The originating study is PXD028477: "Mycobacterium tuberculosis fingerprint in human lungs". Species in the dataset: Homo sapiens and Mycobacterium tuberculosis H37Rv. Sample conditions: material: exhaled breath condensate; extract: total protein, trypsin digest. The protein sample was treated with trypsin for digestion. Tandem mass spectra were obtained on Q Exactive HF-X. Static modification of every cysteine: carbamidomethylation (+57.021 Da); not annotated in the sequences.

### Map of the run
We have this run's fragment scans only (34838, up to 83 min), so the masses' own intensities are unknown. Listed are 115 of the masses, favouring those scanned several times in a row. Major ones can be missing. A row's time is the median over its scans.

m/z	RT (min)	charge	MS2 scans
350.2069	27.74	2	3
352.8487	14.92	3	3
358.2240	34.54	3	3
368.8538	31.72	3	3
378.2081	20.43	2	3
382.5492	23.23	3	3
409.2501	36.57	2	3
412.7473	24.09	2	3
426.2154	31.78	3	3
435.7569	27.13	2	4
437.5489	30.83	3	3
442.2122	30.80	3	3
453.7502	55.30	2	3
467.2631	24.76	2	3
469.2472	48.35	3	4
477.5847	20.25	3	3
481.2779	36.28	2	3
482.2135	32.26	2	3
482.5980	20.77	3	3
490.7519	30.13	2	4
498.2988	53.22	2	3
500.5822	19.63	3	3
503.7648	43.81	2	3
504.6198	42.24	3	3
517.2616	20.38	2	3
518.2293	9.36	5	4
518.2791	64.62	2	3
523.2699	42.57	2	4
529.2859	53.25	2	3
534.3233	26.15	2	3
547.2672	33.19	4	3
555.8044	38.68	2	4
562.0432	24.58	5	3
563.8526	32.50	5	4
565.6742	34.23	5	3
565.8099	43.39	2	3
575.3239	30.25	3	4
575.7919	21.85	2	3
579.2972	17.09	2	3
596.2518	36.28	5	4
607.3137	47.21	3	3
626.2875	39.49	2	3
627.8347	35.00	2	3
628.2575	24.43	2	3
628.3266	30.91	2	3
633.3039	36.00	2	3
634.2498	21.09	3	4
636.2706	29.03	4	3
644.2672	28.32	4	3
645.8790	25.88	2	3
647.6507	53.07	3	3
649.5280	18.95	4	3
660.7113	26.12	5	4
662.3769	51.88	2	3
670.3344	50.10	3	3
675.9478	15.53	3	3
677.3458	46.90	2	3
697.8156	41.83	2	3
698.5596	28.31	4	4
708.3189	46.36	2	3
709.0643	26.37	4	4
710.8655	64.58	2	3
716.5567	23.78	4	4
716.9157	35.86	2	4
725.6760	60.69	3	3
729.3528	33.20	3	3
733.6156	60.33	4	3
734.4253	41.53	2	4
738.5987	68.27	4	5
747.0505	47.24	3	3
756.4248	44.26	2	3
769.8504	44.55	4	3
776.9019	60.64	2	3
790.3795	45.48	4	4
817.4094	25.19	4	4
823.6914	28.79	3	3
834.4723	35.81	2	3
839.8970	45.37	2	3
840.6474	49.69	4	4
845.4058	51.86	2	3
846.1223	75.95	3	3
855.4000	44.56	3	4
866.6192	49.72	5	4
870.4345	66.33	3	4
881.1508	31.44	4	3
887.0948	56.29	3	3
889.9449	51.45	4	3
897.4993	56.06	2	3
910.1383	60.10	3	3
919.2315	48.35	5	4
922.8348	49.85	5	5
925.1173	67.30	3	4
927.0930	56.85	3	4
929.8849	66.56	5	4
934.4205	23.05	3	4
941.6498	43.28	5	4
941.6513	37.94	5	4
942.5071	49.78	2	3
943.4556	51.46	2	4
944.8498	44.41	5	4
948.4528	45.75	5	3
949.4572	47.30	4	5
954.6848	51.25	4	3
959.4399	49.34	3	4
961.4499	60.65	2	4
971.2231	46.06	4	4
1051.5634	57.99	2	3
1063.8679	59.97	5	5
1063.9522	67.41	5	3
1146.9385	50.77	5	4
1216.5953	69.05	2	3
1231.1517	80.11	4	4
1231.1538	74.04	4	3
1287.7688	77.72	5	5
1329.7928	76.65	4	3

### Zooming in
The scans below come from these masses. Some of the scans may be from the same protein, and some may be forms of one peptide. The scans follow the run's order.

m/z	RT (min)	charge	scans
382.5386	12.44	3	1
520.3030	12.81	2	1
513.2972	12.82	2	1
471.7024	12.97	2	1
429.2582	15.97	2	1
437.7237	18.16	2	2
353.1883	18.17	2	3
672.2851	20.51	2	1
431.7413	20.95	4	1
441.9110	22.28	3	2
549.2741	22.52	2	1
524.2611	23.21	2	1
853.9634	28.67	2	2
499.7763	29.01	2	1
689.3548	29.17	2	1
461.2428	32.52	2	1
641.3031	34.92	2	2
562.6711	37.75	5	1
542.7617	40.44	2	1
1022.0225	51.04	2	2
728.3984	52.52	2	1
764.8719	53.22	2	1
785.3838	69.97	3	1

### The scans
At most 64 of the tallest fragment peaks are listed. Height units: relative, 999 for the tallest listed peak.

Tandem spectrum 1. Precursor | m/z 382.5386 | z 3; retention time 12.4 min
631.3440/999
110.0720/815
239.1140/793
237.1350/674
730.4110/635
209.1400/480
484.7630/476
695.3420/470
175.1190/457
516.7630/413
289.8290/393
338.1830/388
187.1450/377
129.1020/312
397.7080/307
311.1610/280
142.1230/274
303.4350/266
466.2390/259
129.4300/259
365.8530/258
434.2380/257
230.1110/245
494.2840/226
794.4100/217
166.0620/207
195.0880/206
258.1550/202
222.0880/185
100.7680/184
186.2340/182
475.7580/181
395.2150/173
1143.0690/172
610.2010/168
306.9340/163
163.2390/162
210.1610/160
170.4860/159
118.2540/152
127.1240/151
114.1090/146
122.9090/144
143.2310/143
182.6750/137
Annotation: 175.1190 -> y1+ +R, 230.1110 -> y3++ +HM[+15.9949], 695.3420 -> y5+ +HV, 794.4100 -> y6+ +V, 397.7080 -> y6++, 466.2390 -> y7++ +H, 311.1610 -> y7+++, 516.7630 -> y8++ +T, 258.1550 -> y2-CH4SO+, 395.2150 -> y3-CH4SO+, 494.2840 -> y4-CH4SO+, 631.3440 -> y5-CH4SO+, 730.4110 -> y6-CH4SO+, 434.2380 -> y7-CH4SO++, 484.7630 -> y8-CH4SO++, 187.1450 -> a2+, 338.1830 -> int THV, 110.0720 -> imm H
Top candidate: ITHVHVHM[+15.9949]R
Match confidence: confident, 99%
Alternative assignments: none found

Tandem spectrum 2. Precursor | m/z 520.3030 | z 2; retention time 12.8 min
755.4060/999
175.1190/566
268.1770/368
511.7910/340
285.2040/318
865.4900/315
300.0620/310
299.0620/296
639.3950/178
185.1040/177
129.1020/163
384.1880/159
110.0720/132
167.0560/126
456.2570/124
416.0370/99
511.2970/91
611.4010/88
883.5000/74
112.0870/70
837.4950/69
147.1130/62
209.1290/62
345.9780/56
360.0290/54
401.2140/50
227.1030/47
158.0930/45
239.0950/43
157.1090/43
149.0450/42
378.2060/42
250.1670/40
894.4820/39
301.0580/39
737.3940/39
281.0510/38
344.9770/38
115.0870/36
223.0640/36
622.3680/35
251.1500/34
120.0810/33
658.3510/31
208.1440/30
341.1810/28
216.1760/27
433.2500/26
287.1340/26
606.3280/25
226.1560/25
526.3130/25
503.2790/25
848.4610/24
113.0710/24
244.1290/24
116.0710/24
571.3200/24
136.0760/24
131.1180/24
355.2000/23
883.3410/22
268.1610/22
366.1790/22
Annotation: 175.1190 -> y1+ +R, 401.2140 -> y3+ +PE, 571.3200 -> y5+ +GI, 658.3510 -> y6+ +S, 755.4060 -> y7+ +P, 378.2060 -> y7++, 456.2570 -> y8++ +R, 285.2040 -> b2+ +KR, 526.3130 -> b5+ +PSG, 639.3950 -> b6+ +I, 865.4900 -> b8+ +PE, 433.2500 -> b8++, 157.1090 -> y1-H2O+, 158.0930 -> y1-NH3+, 287.1340 -> y2-NH3+, 384.1880 -> y3-NH3+, 737.3940 -> y7-H2O+, 894.4820 -> y8-NH3+, 268.1770 -> b2-NH3+, 622.3680 -> b6-NH3+, 848.4610 -> b8-NH3+, 611.4010 -> a6+, 837.4950 -> a8+, 511.2970 -> prec-H2O++, 511.7910 -> prec-NH3++, 227.1030 -> int PE, 355.2000 -> int PSGI, 112.0870 -> imm R-NH3
Top candidate: KRPSGIPER
Match confidence: confident, 99%
Alternative assignments: none found

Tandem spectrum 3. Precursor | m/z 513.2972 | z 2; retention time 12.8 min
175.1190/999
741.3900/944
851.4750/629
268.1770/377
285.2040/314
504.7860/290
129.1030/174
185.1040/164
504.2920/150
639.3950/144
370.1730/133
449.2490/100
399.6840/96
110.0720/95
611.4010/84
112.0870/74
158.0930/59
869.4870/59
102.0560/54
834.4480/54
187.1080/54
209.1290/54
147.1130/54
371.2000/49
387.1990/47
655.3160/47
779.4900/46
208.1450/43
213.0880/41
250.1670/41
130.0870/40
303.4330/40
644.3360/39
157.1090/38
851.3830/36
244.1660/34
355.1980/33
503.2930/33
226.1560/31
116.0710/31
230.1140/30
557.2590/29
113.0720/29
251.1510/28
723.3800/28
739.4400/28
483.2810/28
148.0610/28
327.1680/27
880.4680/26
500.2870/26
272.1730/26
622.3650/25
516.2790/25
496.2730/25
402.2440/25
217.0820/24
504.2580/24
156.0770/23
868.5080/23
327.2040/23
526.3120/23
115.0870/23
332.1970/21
Annotation: 175.1190 -> y1+ +R, 387.1990 -> y3+ +PD, 500.2870 -> y4+ +I, 644.3360 -> y6+ +SG, 741.3900 -> y7+ +P, 371.2000 -> y7++, 449.2490 -> y8++ +R, 285.2040 -> b2+ +KR, 526.3120 -> b5+ +PSG, 639.3950 -> b6+ +I, 851.4750 -> b8+ +PD, 157.1090 -> y1-H2O+, 158.0930 -> y1-NH3+, 370.1730 -> y3-NH3+, 723.3800 -> y7-H2O+, 880.4680 -> y8-NH3+, 268.1770 -> b2-NH3+, 622.3650 -> b6-NH3+, 834.4480 -> b8-NH3+, 611.4010 -> a6+, 504.2920 -> prec-H2O++, 504.7860 -> prec-NH3++, 213.0880 -> int PD, 355.1980 -> int PSGI, 112.0870 -> imm R-NH3
Top candidate: KRPSGIPDR
Match confidence: confident, 99%
Alternative assignments: none found

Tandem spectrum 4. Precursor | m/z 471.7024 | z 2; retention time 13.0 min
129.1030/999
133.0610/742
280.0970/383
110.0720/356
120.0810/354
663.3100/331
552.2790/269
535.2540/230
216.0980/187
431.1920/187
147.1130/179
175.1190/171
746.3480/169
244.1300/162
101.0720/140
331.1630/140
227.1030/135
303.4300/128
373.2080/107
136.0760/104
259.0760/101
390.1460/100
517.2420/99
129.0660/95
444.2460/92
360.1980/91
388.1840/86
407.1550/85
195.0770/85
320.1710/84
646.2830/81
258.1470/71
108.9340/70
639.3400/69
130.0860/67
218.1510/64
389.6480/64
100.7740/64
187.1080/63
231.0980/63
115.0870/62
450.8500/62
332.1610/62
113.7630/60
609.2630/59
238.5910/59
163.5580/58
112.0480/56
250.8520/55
Annotation: 133.0610 -> y1+ +N, 280.0970 -> y2+ +M[+15.9949], 244.1300 -> b2+ +KD, 331.1630 -> b3+ +S, 388.1840 -> b4+ +G, 535.2540 -> b5+ +F, 663.3100 -> b6+ +Q, 332.1610 -> b6++, 216.0980 -> y2-CH4SO+, 390.1460 -> y3-H2O+, 227.1030 -> b2-NH3+, 517.2420 -> b5-H2O+, 646.2830 -> b6-NH3+, 746.3480 -> b7-CH4SO+, 407.1550 -> int DSGF, 101.0720 -> imm Q, 120.0810 -> imm F
Top candidate: KDSGFQM[+15.9949]N
Match confidence: confident, 99%
Alternative assignments: none found

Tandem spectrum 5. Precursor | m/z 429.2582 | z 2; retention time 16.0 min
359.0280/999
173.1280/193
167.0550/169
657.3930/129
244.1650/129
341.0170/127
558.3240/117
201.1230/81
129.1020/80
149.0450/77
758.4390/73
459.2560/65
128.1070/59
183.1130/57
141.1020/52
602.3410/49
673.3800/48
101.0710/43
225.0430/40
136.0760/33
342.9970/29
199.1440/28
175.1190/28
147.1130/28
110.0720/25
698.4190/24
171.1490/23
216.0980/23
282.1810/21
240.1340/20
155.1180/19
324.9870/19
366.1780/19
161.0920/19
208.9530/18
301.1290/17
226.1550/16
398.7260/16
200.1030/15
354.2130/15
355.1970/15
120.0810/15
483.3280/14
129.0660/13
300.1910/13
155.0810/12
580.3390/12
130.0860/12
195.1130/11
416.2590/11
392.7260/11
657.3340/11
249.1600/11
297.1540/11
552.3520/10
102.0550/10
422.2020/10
Annotation: -
Top candidate: unknown

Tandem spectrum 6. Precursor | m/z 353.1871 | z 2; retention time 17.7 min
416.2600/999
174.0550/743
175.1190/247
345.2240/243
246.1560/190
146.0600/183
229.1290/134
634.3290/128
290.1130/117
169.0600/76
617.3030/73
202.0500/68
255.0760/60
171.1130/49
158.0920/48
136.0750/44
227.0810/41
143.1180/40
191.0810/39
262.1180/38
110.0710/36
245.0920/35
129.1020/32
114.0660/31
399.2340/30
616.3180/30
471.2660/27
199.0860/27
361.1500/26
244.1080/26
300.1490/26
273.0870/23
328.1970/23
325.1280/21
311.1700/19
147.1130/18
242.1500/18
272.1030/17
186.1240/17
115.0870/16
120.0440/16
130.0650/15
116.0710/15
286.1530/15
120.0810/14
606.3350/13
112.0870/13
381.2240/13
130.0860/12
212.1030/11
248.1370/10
Annotation: -
Top candidate: not identified

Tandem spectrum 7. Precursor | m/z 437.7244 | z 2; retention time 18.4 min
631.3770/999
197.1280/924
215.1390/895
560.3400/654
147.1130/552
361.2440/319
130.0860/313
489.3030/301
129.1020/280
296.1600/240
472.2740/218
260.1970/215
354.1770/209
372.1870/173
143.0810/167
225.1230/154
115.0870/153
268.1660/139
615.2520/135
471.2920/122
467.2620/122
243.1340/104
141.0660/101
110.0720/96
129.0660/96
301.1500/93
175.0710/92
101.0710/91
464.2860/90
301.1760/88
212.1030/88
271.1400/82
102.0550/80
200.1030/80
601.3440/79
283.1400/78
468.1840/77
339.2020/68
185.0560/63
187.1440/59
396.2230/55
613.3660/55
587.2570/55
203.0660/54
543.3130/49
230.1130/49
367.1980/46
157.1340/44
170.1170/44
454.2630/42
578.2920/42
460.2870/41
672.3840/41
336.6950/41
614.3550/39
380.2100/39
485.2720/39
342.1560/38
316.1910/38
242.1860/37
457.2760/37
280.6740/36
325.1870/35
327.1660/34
Annotation: 147.1130 -> y1+ +K, 260.1970 -> y2+ +L, 464.2860 -> y4+ +GF, 601.3440 -> y5+ +H, 301.1760 -> y5++, 672.3840 -> y6+ +A, 336.6950 -> y6++, 380.2100 -> y7++ +S, 203.0660 -> b2+ +DS, 468.1840 -> b5+ +AHG, 615.2520 -> b6+ +F, 129.1020 -> y1-H2O+, 130.0860 -> y1-NH3+, 242.1860 -> y2-H2O+, 185.0560 -> b2-H2O+, 175.0710 -> a2+, 587.2570 -> a6+, 110.0720 -> imm H
Top candidate: DSAHGFLK
Match confidence: confident, 99%
Alternative assignments: none found

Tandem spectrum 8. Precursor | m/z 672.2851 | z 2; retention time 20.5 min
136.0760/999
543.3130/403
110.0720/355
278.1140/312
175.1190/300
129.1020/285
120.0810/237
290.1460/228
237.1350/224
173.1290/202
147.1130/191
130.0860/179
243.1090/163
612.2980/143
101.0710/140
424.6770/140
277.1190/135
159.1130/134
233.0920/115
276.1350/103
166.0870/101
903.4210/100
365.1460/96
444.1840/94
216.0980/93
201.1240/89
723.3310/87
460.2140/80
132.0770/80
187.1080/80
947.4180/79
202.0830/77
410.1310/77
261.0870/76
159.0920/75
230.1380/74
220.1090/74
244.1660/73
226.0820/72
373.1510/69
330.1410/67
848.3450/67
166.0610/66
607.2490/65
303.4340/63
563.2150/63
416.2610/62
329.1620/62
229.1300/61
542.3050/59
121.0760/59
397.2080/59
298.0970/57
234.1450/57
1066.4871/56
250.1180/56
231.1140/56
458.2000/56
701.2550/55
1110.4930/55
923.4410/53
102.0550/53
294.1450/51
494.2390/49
Annotation: 166.0870 -> y1+ +F, 294.1450 -> y2+ +Q, 278.1140 -> b2+ +YN, 365.1460 -> b3+ +S, 607.2490 -> b5+ +QN, 276.1350 -> y2-H2O+, 277.1190 -> y2-NH3+, 261.0870 -> b2-NH3+, 250.1180 -> a2+, 330.1410 -> int NSQ, 444.1840 -> int NSQN, 458.2000 -> int SQNQ, 101.0710 -> imm Q, 120.0810 -> imm F, 136.0760 -> imm Y
Top candidate: YNSQNQSNNQF
Match confidence: likely, 80%
Alternative assignments: other (unlikely, 20%)

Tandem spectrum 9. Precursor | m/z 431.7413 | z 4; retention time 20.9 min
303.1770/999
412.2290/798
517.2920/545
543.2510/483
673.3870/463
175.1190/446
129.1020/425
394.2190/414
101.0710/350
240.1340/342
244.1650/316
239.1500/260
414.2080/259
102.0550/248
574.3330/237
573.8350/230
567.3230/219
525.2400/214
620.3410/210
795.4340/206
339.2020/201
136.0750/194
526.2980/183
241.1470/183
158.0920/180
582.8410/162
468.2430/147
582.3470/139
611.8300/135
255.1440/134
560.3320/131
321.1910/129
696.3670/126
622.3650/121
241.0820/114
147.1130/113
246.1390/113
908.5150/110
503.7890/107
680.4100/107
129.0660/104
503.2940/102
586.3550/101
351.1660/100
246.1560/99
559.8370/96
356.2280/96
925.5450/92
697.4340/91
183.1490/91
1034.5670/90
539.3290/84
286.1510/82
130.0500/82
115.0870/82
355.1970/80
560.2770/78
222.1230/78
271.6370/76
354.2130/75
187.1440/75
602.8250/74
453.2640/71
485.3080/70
Annotation: 175.1190 -> y1+ +R, 246.1560 -> y2+ +A, 303.1770 -> y3+ +G, 560.2770 -> y5+ +QE, 620.3410 -> y11++, 356.2280 -> b3+ +QKV, 526.2980 -> b9++, 582.8410 -> b10++ +L, 158.0920 -> y1-NH3+, 286.1510 -> y3-NH3+, 414.2080 -> y4-H2O+, 543.2510 -> y5-NH3+, 271.6370 -> y5-H2O++, 611.8300 -> y11-NH3++, 239.1500 -> b2-H2O+, 240.1340 -> b2-NH3+, 339.2020 -> b3-NH3+, 468.2430 -> b4-NH3+, 453.2640 -> b8-NH3++, 1034.5670 -> b9-NH3+, 573.8350 -> b10-H2O++, 574.3330 -> b10-NH3++, 101.0710 -> a1+, 129.0660 -> int GA, 567.3230 -> int PLRAE, 680.4100 -> int PLRAEL, 102.0550 -> imm E
Top candidate: QKVEPLRAELQEGAR
Match confidence: confident, 99%
Alternative assignments: none found
Probably mixed in: RPASPISTIQPK [z=3] - 147.1130 -> y1+, 244.1650 -> y2+, 412.2290 -> b4+, 485.3080 -> y4+, 586.3550 -> y5+, 622.3650 -> b6+, 673.3870 -> y6+

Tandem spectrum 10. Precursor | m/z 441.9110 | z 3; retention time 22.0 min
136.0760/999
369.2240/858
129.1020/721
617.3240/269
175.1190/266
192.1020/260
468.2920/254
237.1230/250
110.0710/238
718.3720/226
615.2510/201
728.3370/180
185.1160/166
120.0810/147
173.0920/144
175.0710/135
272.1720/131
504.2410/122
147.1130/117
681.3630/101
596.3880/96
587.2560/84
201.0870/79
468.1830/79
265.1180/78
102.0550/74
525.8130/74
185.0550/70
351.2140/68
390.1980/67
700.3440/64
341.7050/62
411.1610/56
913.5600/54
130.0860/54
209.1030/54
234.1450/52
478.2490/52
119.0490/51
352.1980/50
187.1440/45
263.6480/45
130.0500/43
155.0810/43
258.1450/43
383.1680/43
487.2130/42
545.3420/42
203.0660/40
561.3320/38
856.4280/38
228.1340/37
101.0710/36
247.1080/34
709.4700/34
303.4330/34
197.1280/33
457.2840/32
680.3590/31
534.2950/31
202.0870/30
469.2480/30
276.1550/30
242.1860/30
Compared with scan 7, the neutral mass is about 449.28 Da heavier. The peaks in common include scan 7's b2+, b5+ and b6+. Shifted by that mass, divided by the ion's charge: scan 7's y1+ to 596.3880 (y5+ here), y2+ to 709.4700 (y6+ here), y4+ to 913.5600 (y8+ here), y5++ to 525.8130 (y9++ here), y6++ to 561.3320 (y10++ here).
Annotation: 175.1190 -> y1+ +R, 272.1720 -> y2+ +P, 369.2240 -> y3+ +P, 185.1160 -> y3++, 468.2920 -> y4+ +V, 596.3880 -> y5+ +K, 709.4700 -> y6+ +L, 913.5600 -> y8+ +GF, 457.2840 -> y8++, 525.8130 -> y9++ +H, 561.3320 -> y10++ +A, 203.0660 -> b2+ +DS, 411.1610 -> b4+ +AH, 468.1830 -> b5+ +G, 615.2510 -> b6+ +F, 728.3370 -> b7+ +L, 856.4280 -> b8+ +K, 478.2490 -> b9++ +V, 351.2140 -> y3-H2O+, 352.1980 -> y3-NH3+, 185.0550 -> b2-H2O+, 469.2480 -> b9-H2O++, 175.0710 -> a2+, 383.1680 -> a4+, 587.2560 -> a6+, 700.3440 -> a7+, 197.1280 -> int VP, 209.1030 -> int AH, 242.1860 -> int LK, 110.0710 -> imm H, 120.0810 -> imm F
Top candidate: DSAHGFLKVPPR
Match confidence: confident, 99%
Alternative assignments: none found

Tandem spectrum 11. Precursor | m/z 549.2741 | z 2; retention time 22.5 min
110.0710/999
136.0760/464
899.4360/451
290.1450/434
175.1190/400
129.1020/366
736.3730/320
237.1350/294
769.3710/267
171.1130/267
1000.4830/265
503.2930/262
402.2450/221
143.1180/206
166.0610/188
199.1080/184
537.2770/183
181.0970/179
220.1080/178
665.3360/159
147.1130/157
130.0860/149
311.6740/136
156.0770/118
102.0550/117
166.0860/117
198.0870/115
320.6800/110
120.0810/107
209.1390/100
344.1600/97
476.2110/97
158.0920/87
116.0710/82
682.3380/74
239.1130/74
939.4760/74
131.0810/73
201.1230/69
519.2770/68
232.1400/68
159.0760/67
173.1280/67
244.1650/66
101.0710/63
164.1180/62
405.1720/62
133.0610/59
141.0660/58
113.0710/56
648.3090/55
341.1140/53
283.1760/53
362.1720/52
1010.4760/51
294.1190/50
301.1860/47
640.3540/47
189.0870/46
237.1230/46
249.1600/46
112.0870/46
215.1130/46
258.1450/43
Annotation: 175.1190 -> y1+ +R, 232.1400 -> y2+ +G, 537.2770 -> y5+ +GFT, 665.3360 -> y6+ +Q, 736.3730 -> y7+ +A, 899.4360 -> y8+ +Y, 1000.4830 -> y9+ +T, 199.1080 -> b2+ +PT, 362.1720 -> b3+ +Y, 158.0920 -> y1-NH3+, 215.1130 -> y2-NH3+, 648.3090 -> y6-NH3+, 181.0970 -> b2-H2O+, 344.1600 -> b3-H2O+, 171.1130 -> a2+, 101.0710 -> imm Q, 112.0870 -> imm R-NH3, 120.0810 -> imm F, 136.0760 -> imm Y
Top candidate: PTYAQGFTGR
Match confidence: confident, 99%
Alternative assignments: none found

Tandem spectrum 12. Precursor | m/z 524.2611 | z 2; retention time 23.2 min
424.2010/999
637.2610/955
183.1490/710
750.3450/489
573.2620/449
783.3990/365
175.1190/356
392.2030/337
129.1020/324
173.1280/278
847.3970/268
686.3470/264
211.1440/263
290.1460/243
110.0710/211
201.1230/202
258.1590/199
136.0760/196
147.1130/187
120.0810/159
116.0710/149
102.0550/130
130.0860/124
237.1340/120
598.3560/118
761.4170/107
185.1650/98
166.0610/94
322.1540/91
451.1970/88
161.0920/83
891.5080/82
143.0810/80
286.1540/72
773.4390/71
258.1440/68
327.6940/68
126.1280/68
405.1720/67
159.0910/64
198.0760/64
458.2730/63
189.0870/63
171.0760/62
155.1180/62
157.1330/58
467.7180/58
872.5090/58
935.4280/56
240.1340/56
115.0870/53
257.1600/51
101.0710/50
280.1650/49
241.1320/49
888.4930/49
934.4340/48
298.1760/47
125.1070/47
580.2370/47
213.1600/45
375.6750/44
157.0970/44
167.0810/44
Annotation: 175.1190 -> y1+ +R, 322.1540 -> y2+ +M[+15.9949], 451.1970 -> y3+ +E, 580.2370 -> y4+ +E, 637.2610 -> y5+ +G, 750.3450 -> y6+ +L, 375.6750 -> y6++, 847.3970 -> y7+ +P, 424.2010 -> y7++, 934.4340 -> y8+ +S, 467.7180 -> y8++, 201.1230 -> b2+ +LS, 298.1760 -> b3+ +P, 573.2620 -> y5-CH4SO+, 686.3470 -> y6-CH4SO+, 783.3990 -> y7-CH4SO+, 392.2030 -> y7-CH4SO++, 280.1650 -> b3-H2O+, 173.1280 -> a2+, 102.0550 -> imm E
Top candidate: LSPLGEEM[+15.9949]R
Match confidence: confident, 99%
Alternative assignments: none found

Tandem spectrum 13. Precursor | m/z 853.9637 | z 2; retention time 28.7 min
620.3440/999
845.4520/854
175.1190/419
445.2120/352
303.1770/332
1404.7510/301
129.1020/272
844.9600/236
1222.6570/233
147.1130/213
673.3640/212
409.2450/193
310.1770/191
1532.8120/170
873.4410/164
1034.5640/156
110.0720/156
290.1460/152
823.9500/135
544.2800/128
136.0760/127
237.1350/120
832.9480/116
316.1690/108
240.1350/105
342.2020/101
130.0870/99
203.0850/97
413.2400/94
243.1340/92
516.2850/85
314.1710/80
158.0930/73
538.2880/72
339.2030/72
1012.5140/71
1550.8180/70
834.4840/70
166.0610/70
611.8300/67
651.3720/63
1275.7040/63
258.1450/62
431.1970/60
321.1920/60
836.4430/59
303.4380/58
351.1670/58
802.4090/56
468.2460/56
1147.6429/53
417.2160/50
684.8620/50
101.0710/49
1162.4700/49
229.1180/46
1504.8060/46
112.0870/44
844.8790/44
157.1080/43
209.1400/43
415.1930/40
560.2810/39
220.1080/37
Relative to scan 9, the neutral mass is about 17.02 Da lighter. Shared peaks include that scan's y1+, y3+, y5+ and y11++. Shifted by that mass: that scan's b3+ to 339.2030.
Annotation: 175.1190 -> y1+ +R, 303.1770 -> y3+ +GA, 560.2810 -> y5+ +QE, 673.3640 -> y6+ +L, 802.4090 -> y7+ +E, 873.4410 -> y8+ +A, 620.3440 -> y11++ +PLR, 684.8620 -> y12++ +E, 240.1350 -> b2+ +[-17.0265]-QK, 339.2030 -> b3+ +V, 468.2460 -> b4+ +E, 834.4840 -> b7+ +PLR, 1034.5640 -> b9+ +AE, 1147.6429 -> b10+ +L, 1275.7040 -> b11+ +Q, 1404.7510 -> b12+ +E, 1532.8120 -> b14+ +GA, 157.1080 -> y1-H2O+, 158.0930 -> y1-NH3+, 415.1930 -> y4-NH3+, 1012.5140 -> y9-NH3+, 1222.6570 -> y11-NH3+, 611.8300 -> y11-NH3++, 321.1920 -> b3-H2O+, 1504.8060 -> a14+, 844.9600 -> prec-H2O++, 845.4520 -> prec-NH3++, 229.1180 -> int VE, 243.1340 -> int EL, 314.1710 -> int AEL, 101.0710 -> imm Q, 112.0870 -> imm R-NH3
Top candidate: [-17.0265]-QKVEPLRAELQEGAR
Match confidence: confident, 99%
Alternative assignments: none found

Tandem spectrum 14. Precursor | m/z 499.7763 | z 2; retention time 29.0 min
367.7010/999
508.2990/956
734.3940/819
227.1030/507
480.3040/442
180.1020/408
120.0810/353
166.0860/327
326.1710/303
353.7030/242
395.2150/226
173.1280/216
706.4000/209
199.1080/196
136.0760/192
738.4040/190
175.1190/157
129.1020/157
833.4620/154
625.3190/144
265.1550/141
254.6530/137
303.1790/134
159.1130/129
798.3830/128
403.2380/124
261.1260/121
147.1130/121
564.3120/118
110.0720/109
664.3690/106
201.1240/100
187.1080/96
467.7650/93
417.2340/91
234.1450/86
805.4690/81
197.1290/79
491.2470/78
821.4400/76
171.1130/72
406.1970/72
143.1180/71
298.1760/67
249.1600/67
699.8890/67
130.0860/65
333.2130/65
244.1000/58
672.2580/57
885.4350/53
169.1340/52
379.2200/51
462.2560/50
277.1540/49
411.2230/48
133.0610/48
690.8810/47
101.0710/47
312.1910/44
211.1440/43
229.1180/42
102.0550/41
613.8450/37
Annotation: 166.0860 -> y1+ +F, 265.1550 -> y2+ +V, 491.2470 -> y4+ +PE, 395.2150 -> b3+ +RTH, 508.2990 -> b4+ +L, 254.6530 -> b4++, 303.1790 -> b5++ +P, 734.3940 -> b6+ +E, 367.7010 -> b6++, 833.4620 -> b7+ +V, 417.2340 -> b7++, 480.3040 -> a4+, 706.4000 -> a6+, 805.4690 -> a7+, 199.1080 -> int PE-CO, 201.1240 -> int EV-CO, 211.1440 -> int LP, 227.1030 -> int PE, 229.1180 -> int EV, 326.1710 -> int PEV, 102.0550 -> imm E, 110.0720 -> imm H, 120.0810 -> imm F
Top candidate: RTHLPEVF
Match confidence: probable, 95%
Alternative assignments: none found

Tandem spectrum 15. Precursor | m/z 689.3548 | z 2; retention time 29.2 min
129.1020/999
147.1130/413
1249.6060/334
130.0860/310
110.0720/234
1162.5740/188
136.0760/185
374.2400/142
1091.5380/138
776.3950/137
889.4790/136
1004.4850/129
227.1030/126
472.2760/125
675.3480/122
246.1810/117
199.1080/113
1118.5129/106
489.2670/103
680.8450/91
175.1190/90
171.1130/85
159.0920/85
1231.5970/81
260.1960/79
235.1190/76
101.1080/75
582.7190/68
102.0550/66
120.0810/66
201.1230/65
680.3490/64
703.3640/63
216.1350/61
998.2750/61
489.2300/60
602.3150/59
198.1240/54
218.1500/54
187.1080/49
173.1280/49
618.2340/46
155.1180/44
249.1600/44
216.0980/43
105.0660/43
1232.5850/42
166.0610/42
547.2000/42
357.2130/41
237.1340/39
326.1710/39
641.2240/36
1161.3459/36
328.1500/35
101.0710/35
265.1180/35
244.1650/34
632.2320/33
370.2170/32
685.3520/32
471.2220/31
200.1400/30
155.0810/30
Annotation: 147.1130 -> y1+ +K, 260.1960 -> y2+ +L, 374.2400 -> y3+ +N, 489.2670 -> y4+ +D, 675.3480 -> y5+ +W, 776.3950 -> y6+ +T, 889.4790 -> y7+ +L, 1091.5380 -> y9+ +SD, 1162.5740 -> y10+ +A, 1249.6060 -> y11+ +S, 216.1350 -> b2+ +KS, 489.2300 -> b5+ +ASD, 602.3150 -> b6+ +L, 703.3640 -> b7+ +T, 1118.5129 -> b10+ +WDN, 1231.5970 -> b11+ +L, 129.1020 -> y1-H2O+, 130.0860 -> y1-NH3+, 357.2130 -> y3-NH3+, 1232.5850 -> y11-NH3+, 198.1240 -> b2-H2O+, 199.1080 -> b2-NH3+, 471.2220 -> b5-H2O+, 685.3520 -> b7-H2O+, 101.1080 -> a1+, 680.3490 -> prec-H2O++, 680.8450 -> prec-NH3++, 159.0920 -> imm W
Top candidate: KSASDLTWDNLK
Match confidence: confident, 99%
Alternative assignments: none found

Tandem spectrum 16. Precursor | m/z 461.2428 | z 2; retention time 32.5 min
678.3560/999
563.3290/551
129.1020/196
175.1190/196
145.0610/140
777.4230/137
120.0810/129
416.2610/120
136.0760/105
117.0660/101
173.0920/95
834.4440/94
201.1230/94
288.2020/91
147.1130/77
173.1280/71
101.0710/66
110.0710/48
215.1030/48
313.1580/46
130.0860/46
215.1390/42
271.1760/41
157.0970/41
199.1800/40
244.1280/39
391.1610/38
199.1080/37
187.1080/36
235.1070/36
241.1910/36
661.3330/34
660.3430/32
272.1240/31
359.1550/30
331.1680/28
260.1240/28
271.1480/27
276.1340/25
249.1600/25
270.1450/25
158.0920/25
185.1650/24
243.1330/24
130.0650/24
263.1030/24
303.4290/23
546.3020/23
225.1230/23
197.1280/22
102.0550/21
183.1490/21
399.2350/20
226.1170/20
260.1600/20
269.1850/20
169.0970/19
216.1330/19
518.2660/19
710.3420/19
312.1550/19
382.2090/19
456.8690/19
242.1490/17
Annotation: 175.1190 -> y1+ +R, 288.2020 -> y2+ +L, 416.2610 -> y3+ +Q, 563.3290 -> y4+ +F, 678.3560 -> y5+ +D, 777.4230 -> y6+ +V, 834.4440 -> y7+ +G, 145.0610 -> b2+ +SG, 244.1280 -> b3+ +V, 359.1550 -> b4+ +D, 158.0920 -> y1-NH3+, 271.1760 -> y2-NH3+, 399.2350 -> y3-NH3+, 546.3020 -> y4-NH3+, 660.3430 -> y5-H2O+, 661.3330 -> y5-NH3+, 331.1680 -> y5-NH3++, 226.1170 -> b3-H2O+, 117.0660 -> a2+, 216.1330 -> a3+, 129.1020 -> int GV-CO, 157.0970 -> int GV, 187.1080 -> int VD-CO, 215.1030 -> int VD, 235.1070 -> int DF-CO, 242.1490 -> int QL, 263.1030 -> int DF, 272.1240 -> int GVD, 276.1340 -> int FQ, 391.1610 -> int DFQ, 101.0710 -> imm Q, 120.0810 -> imm F
Top candidate: SGVDFQLR
Match confidence: confident, 99%
Alternative assignments: none found

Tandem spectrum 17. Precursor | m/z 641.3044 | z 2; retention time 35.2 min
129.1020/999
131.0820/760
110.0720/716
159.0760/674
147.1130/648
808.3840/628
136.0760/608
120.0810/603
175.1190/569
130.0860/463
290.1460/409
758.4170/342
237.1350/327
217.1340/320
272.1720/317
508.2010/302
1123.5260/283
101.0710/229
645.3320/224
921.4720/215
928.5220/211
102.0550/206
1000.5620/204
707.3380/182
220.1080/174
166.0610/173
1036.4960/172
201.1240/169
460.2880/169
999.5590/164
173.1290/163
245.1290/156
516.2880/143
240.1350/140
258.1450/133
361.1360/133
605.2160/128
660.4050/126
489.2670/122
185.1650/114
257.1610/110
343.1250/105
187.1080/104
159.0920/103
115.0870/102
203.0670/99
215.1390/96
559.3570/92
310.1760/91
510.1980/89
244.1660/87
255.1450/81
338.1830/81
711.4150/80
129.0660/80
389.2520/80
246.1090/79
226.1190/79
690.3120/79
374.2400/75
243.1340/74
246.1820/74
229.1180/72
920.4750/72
Relative to scan 15, this peptide measures about 96.10 Da lighter. Recurring here: scan 15's y1+, y3+ and y4+.
Annotation: 147.1130 -> y1+ +K, 374.2400 -> y3+ +NL, 489.2670 -> y4+ +D, 707.3380 -> y5+ +W[+31.9898], 808.3840 -> y6+ +T, 921.4720 -> y7+ +L, 1036.4960 -> y8+ +D, 1123.5260 -> y9+ +S, 159.0760 -> b2+ +SA, 246.1090 -> b3+ +S, 361.1360 -> b4+ +D, 129.1020 -> y1-H2O+, 130.0860 -> y1-NH3+, 690.3120 -> y5-NH3+, 343.1250 -> b4-H2O+, 131.0820 -> a2+, 159.0920 -> imm W
Top candidate: SASDLTW[+31.9898]DNLK
Match confidence: probable, 90%
Alternative assignments: none found

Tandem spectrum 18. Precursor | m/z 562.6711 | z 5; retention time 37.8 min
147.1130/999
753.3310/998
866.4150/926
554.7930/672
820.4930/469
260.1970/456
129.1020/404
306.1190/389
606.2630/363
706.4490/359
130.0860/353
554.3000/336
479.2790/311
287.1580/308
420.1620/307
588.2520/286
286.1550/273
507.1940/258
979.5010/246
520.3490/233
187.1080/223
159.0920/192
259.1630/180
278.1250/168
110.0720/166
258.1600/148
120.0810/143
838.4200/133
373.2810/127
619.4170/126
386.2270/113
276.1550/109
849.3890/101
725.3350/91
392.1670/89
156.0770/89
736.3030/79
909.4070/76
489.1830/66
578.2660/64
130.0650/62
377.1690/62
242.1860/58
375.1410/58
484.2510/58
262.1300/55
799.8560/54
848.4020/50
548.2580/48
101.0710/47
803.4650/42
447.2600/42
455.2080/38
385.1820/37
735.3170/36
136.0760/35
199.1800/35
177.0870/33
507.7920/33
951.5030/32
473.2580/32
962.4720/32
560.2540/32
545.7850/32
Annotation: -
Top candidate: no confident match

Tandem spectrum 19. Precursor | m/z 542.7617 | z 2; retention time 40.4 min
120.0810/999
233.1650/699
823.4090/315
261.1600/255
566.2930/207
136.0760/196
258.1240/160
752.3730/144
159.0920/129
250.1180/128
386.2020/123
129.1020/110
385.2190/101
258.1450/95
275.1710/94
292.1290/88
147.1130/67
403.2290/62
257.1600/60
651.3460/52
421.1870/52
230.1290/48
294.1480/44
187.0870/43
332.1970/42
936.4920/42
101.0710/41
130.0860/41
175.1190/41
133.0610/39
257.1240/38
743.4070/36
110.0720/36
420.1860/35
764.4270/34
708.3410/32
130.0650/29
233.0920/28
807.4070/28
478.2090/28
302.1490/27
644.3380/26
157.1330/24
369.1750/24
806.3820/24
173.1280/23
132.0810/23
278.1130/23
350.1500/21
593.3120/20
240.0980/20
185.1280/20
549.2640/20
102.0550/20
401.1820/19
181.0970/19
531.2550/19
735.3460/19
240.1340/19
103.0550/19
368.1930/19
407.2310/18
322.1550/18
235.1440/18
Annotation: 147.1130 -> y1+ +K, 294.1480 -> y2+ +M[+15.9949], 407.2310 -> y3+ +I, 593.3120 -> y4+ +W, 708.3410 -> y5+ +D, 807.4070 -> y6+ +V, 278.1130 -> b2+ +NY, 129.1020 -> y1-H2O+, 130.0860 -> y1-NH3+, 644.3380 -> y5-CH4SO+, 743.4070 -> y6-CH4SO+, 250.1180 -> a2+, 136.0760 -> imm Y, 159.0920 -> imm W
Top candidate: NYVDWIM[+15.9949]K
Match confidence: probable, 90%
Alternative assignments: none found

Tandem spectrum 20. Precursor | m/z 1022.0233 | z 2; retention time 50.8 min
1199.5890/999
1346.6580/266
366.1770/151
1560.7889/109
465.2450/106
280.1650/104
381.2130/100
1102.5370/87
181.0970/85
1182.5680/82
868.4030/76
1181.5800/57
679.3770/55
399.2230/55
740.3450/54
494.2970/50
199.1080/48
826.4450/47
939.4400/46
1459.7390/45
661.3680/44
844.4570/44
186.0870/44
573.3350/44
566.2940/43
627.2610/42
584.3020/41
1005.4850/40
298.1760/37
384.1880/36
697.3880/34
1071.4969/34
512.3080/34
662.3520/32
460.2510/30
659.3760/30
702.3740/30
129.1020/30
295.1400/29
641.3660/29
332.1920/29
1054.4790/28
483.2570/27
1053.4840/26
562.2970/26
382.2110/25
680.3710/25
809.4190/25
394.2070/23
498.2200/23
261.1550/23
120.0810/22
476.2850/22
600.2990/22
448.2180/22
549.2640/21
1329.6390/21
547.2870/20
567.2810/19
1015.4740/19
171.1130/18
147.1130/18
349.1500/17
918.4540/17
Annotation: 147.1130 -> y1+ +K, 261.1550 -> y2+ +N, 332.1920 -> y3+ +A, 460.2510 -> y4+ +Q, 573.3350 -> y5+ +L, 702.3740 -> y6+ +E, 918.4540 -> y8+ +SE, 1005.4850 -> y9+ +S, 1102.5370 -> y10+ +P, 1199.5890 -> y11+ +P, 600.2990 -> y11++, 1346.6580 -> y12+ +F, 1459.7390 -> y13+ +L, 1560.7889 -> y14+ +T, 186.0870 -> b2+ +AN, 384.1880 -> b4+ +PT, 483.2570 -> b5+ +V, 584.3020 -> b6+ +T, 697.3880 -> b7+ +L, 844.4570 -> b8+ +F, 129.1020 -> y1-H2O+, 1181.5800 -> y11-H2O+, 1182.5680 -> y11-NH3+, 1329.6390 -> y12-NH3+, 366.1770 -> b4-H2O+, 465.2450 -> b5-H2O+, 566.2940 -> b6-H2O+, 567.2810 -> b6-NH3+, 679.3770 -> b7-H2O+, 826.4450 -> b8-H2O+, 171.1130 -> int PT-CO, 181.0970 -> int PT-H2O, 199.1080 -> int PT, 280.1650 -> int PTV-H2O, 298.1760 -> int PTV, 399.2230 -> int PTVT, 498.2200 -> int PPSSE, 512.3080 -> int PTVTL, 627.2610 -> int PPSSEE, 659.3760 -> int PTVTLF, 120.0810 -> imm F
Top candidate: ANPTVTLFPPSSEELQANK
Match confidence: confident, 99%
Alternative assignments: none found

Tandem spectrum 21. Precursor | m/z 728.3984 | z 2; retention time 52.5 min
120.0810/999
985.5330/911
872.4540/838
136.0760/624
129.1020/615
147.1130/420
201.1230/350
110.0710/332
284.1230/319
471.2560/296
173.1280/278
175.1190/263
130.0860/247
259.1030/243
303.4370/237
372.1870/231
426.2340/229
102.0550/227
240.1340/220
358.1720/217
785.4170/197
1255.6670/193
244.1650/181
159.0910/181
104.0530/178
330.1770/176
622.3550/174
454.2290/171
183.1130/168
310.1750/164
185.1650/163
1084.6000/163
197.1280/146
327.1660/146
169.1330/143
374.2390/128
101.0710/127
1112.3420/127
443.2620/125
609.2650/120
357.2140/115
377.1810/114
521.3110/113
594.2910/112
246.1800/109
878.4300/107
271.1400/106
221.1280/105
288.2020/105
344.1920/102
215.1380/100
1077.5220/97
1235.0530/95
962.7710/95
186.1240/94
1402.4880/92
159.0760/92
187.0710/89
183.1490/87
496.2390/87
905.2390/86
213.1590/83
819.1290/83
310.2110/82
Annotation: 147.1130 -> y1+ +K, 246.1800 -> y2+ +V, 374.2390 -> y3+ +Q, 521.3110 -> y4+ +F, 622.3550 -> y5+ +T, 785.4170 -> y6+ +Y, 872.4540 -> y7+ +S, 985.5330 -> y8+ +L, 1084.6000 -> y9+ +V, 1255.6670 -> y11+ +GN, 201.1230 -> b2+ +LS, 372.1870 -> b4+ +GN, 471.2560 -> b5+ +V, 129.1020 -> y1-H2O+, 130.0860 -> y1-NH3+, 357.2140 -> y3-NH3+, 183.1130 -> b2-H2O+, 240.1340 -> b3-H2O+, 454.2290 -> b5-NH3+, 173.1280 -> a2+, 344.1920 -> a4+, 443.2620 -> a5+, 185.1650 -> int VL-CO, 213.1590 -> int VL, 259.1030 -> int SGN, 271.1400 -> int GNV, 358.1720 -> int SGNV, 377.1810 -> int TFQ, 101.0710 -> imm Q, 120.0810 -> imm F, 136.0760 -> imm Y
Top candidate: LSGNVLSYTFQVK
Match confidence: confident, 99%
Alternative assignments: none found

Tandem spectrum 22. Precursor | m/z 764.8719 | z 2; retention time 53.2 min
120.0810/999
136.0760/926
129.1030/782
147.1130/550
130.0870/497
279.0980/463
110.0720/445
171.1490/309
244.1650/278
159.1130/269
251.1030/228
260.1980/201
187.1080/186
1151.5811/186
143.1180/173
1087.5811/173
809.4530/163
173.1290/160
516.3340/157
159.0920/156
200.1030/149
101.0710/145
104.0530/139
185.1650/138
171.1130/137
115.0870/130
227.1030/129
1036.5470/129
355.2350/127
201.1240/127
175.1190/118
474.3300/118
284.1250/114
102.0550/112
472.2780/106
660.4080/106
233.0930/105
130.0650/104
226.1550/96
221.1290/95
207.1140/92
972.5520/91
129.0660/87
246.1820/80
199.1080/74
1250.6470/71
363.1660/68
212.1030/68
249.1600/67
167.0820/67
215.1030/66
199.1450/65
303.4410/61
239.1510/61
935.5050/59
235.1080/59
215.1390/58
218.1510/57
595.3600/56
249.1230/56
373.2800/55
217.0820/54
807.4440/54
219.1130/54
Annotation: 147.1130 -> y1+ +K, 260.1980 -> y2+ +L, 373.2800 -> y3+ +I, 474.3300 -> y4+ +T, 660.4080 -> y5+ +W, 807.4440 -> y6+ +M[+15.9949], 935.5050 -> y7+ +Q, 1036.5470 -> y8+ +T, 1151.5811 -> y9+ +D, 1250.6470 -> y10+ +V, 279.0980 -> b2+ +YD, 129.1030 -> y1-H2O+, 130.0870 -> y1-NH3+, 972.5520 -> y8-CH4SO+, 1087.5811 -> y9-CH4SO+, 251.1030 -> a2+, 101.0710 -> imm Q, 104.0530 -> imm M, 136.0760 -> imm Y, 159.0920 -> imm W
Top candidate: YDVDTQM[+15.9949]WTILK
Match confidence: confident, 99%
Alternative assignments: none found

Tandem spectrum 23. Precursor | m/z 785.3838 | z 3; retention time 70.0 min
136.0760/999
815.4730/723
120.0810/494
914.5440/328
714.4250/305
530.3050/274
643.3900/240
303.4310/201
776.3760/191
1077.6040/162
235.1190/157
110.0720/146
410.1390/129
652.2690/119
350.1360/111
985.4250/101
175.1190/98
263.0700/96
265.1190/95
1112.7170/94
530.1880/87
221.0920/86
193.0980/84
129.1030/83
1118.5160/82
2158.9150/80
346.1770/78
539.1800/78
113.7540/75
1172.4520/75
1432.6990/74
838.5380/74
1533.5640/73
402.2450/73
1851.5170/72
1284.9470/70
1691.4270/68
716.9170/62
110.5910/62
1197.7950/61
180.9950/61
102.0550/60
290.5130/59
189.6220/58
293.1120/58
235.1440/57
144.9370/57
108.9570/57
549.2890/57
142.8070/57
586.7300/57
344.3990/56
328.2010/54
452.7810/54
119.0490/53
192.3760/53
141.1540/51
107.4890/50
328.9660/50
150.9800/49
Annotation: 175.1190 -> y1+ +R, 402.2450 -> y3+ +NL, 530.3050 -> y4+ +Q, 643.3900 -> y5+ +L, 714.4250 -> y6+ +A, 815.4730 -> y7+ +T, 914.5440 -> y8+ +V, 1077.6040 -> y9+ +Y, 263.0700 -> b2+ +M[+15.9949]D, 410.1390 -> b3+ +F, 539.1800 -> b4+ +E, 652.2690 -> b5+ +L, 985.4250 -> b8+ +YLG, 193.0980 -> int GY-CO, 221.0920 -> int GY, 265.1190 -> int YE-CO, 293.1120 -> int YE, 350.1360 -> int GYE, 102.0550 -> imm E, 120.0810 -> imm F, 136.0760 -> imm Y
Top candidate: M[+15.9949]DFELYLGYEYVTALQNLR
Match confidence: confident, 99%
Alternative assignments: none found

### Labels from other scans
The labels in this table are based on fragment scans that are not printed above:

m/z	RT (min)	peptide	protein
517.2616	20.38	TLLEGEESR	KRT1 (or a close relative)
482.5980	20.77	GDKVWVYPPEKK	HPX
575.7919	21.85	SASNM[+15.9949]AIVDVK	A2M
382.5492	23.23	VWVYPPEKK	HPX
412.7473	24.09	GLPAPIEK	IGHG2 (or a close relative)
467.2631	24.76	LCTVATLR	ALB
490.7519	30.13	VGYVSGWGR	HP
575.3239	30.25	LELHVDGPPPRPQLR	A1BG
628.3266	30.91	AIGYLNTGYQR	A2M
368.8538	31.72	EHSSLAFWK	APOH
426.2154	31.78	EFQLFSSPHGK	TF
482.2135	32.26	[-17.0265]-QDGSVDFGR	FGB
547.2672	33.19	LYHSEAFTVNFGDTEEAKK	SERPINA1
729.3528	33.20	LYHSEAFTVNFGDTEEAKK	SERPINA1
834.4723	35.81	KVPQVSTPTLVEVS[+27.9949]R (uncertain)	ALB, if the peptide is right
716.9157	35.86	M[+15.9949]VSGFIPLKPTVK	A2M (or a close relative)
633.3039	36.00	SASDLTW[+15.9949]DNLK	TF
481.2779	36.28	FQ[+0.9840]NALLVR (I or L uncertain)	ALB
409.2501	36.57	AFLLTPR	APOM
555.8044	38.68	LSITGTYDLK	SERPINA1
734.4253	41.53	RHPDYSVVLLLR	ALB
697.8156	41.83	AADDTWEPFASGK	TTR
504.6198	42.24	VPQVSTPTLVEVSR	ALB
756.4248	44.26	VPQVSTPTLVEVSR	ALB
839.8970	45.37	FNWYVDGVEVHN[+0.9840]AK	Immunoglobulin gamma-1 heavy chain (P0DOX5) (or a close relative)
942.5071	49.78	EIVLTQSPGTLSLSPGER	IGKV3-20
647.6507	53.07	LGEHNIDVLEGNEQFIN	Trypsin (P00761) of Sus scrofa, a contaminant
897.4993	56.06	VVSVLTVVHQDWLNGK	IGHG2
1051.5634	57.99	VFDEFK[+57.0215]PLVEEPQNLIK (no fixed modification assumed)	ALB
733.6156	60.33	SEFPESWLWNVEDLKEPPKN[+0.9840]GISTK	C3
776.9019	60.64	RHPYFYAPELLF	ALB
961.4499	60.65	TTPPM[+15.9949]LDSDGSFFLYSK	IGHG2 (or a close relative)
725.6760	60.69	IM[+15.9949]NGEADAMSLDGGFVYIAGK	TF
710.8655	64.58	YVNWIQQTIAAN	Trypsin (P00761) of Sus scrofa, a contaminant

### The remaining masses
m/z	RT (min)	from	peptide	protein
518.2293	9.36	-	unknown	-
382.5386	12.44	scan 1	ITHVHVHM[+15.9949]R	PROZ
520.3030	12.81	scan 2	KRPSGIPER	IGLV3-10 (or a close relative)
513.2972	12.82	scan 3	KRPSGIPDR	IGLV1-51
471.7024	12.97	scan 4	KDSGFQM[+15.9949]N	TF
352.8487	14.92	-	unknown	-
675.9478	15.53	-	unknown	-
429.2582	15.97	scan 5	unknown	-
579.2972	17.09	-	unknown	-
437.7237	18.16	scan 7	DSAHGFLK	TF
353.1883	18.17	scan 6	unknown	-
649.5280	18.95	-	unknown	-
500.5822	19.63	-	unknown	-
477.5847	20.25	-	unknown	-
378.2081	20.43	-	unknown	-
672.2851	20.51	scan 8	YNSQNQSNNQF (uncertain)	KNG1, if the peptide is right
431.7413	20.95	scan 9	QKVEPLRAELQEGAR	APOA1
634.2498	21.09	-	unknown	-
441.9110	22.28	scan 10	DSAHGFLKVPPR	TF
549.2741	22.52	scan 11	PTYAQGFTGR	IGHV7-4-1 (or a close relative)
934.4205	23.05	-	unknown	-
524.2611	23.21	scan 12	LSPLGEEM[+15.9949]R	APOA1
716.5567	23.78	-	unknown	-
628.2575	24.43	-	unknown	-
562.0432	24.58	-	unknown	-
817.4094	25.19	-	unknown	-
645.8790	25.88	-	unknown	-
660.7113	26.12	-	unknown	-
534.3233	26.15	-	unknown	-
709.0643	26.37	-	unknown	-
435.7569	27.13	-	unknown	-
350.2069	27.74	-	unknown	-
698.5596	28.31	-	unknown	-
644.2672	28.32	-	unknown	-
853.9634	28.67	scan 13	[-17.0265]-QKVEPLRAELQEGAR	APOA1
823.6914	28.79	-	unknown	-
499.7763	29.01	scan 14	RTHLPEVF	GC
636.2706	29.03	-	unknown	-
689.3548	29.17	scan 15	KSASDLTWDNLK	TF
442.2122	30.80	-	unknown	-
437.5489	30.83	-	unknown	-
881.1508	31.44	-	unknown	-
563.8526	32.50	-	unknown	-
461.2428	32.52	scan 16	SGVDFQLR	-
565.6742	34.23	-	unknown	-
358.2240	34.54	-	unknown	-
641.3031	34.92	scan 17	SASDLTW[+31.9898]DNLK	TF
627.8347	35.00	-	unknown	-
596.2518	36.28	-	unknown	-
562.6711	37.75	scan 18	unknown	-
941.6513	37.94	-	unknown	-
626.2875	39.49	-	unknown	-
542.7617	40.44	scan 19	NYVDWIM[+15.9949]K	C1S
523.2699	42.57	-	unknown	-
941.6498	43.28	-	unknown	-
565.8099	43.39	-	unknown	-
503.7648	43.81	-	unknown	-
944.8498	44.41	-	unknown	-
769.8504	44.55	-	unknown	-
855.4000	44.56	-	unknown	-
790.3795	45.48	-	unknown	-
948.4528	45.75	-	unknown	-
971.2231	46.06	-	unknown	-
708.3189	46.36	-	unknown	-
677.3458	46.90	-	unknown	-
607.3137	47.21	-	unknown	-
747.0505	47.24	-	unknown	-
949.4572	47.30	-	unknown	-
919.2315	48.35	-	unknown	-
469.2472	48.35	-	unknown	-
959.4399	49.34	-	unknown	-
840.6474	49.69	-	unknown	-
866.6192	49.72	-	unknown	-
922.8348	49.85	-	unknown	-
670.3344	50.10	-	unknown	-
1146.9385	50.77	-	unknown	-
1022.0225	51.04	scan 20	ANPTVTLFPPSSEELQANK	Immunoglobulin lambda-1 light chain (P0DOX8) (or a close relative)
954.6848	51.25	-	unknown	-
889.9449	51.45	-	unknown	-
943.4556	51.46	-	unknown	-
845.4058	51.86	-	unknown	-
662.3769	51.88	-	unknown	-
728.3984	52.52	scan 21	LSGNVLSYTFQVK	C7
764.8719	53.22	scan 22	YDVDTQM[+15.9949]WTILK	ATRN
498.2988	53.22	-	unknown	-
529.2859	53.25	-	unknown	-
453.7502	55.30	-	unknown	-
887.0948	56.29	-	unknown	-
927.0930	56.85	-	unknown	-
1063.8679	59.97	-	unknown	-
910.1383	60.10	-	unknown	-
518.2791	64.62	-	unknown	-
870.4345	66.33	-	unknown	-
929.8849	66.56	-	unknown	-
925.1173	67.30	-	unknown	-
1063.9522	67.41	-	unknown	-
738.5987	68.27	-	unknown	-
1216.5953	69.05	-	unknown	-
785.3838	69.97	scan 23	M[+15.9949]DFELYLGYEYVTALQNLR	-
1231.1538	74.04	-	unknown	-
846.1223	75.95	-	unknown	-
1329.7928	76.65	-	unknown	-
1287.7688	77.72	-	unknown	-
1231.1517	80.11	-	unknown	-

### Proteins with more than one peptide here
- Scans 4, 7, 10, 15 and 17: 5 peptides of Serotransferrin (TF, P02787). These scans cover residues 122-129, 316-327 and 453-464 of its 698 residues.
- Scans 9, 12 and 13: 2 peptides of Apolipoprotein A-I (APOA1, P02647). These scans cover residues 141-155 and 165-173 of its 267 residues.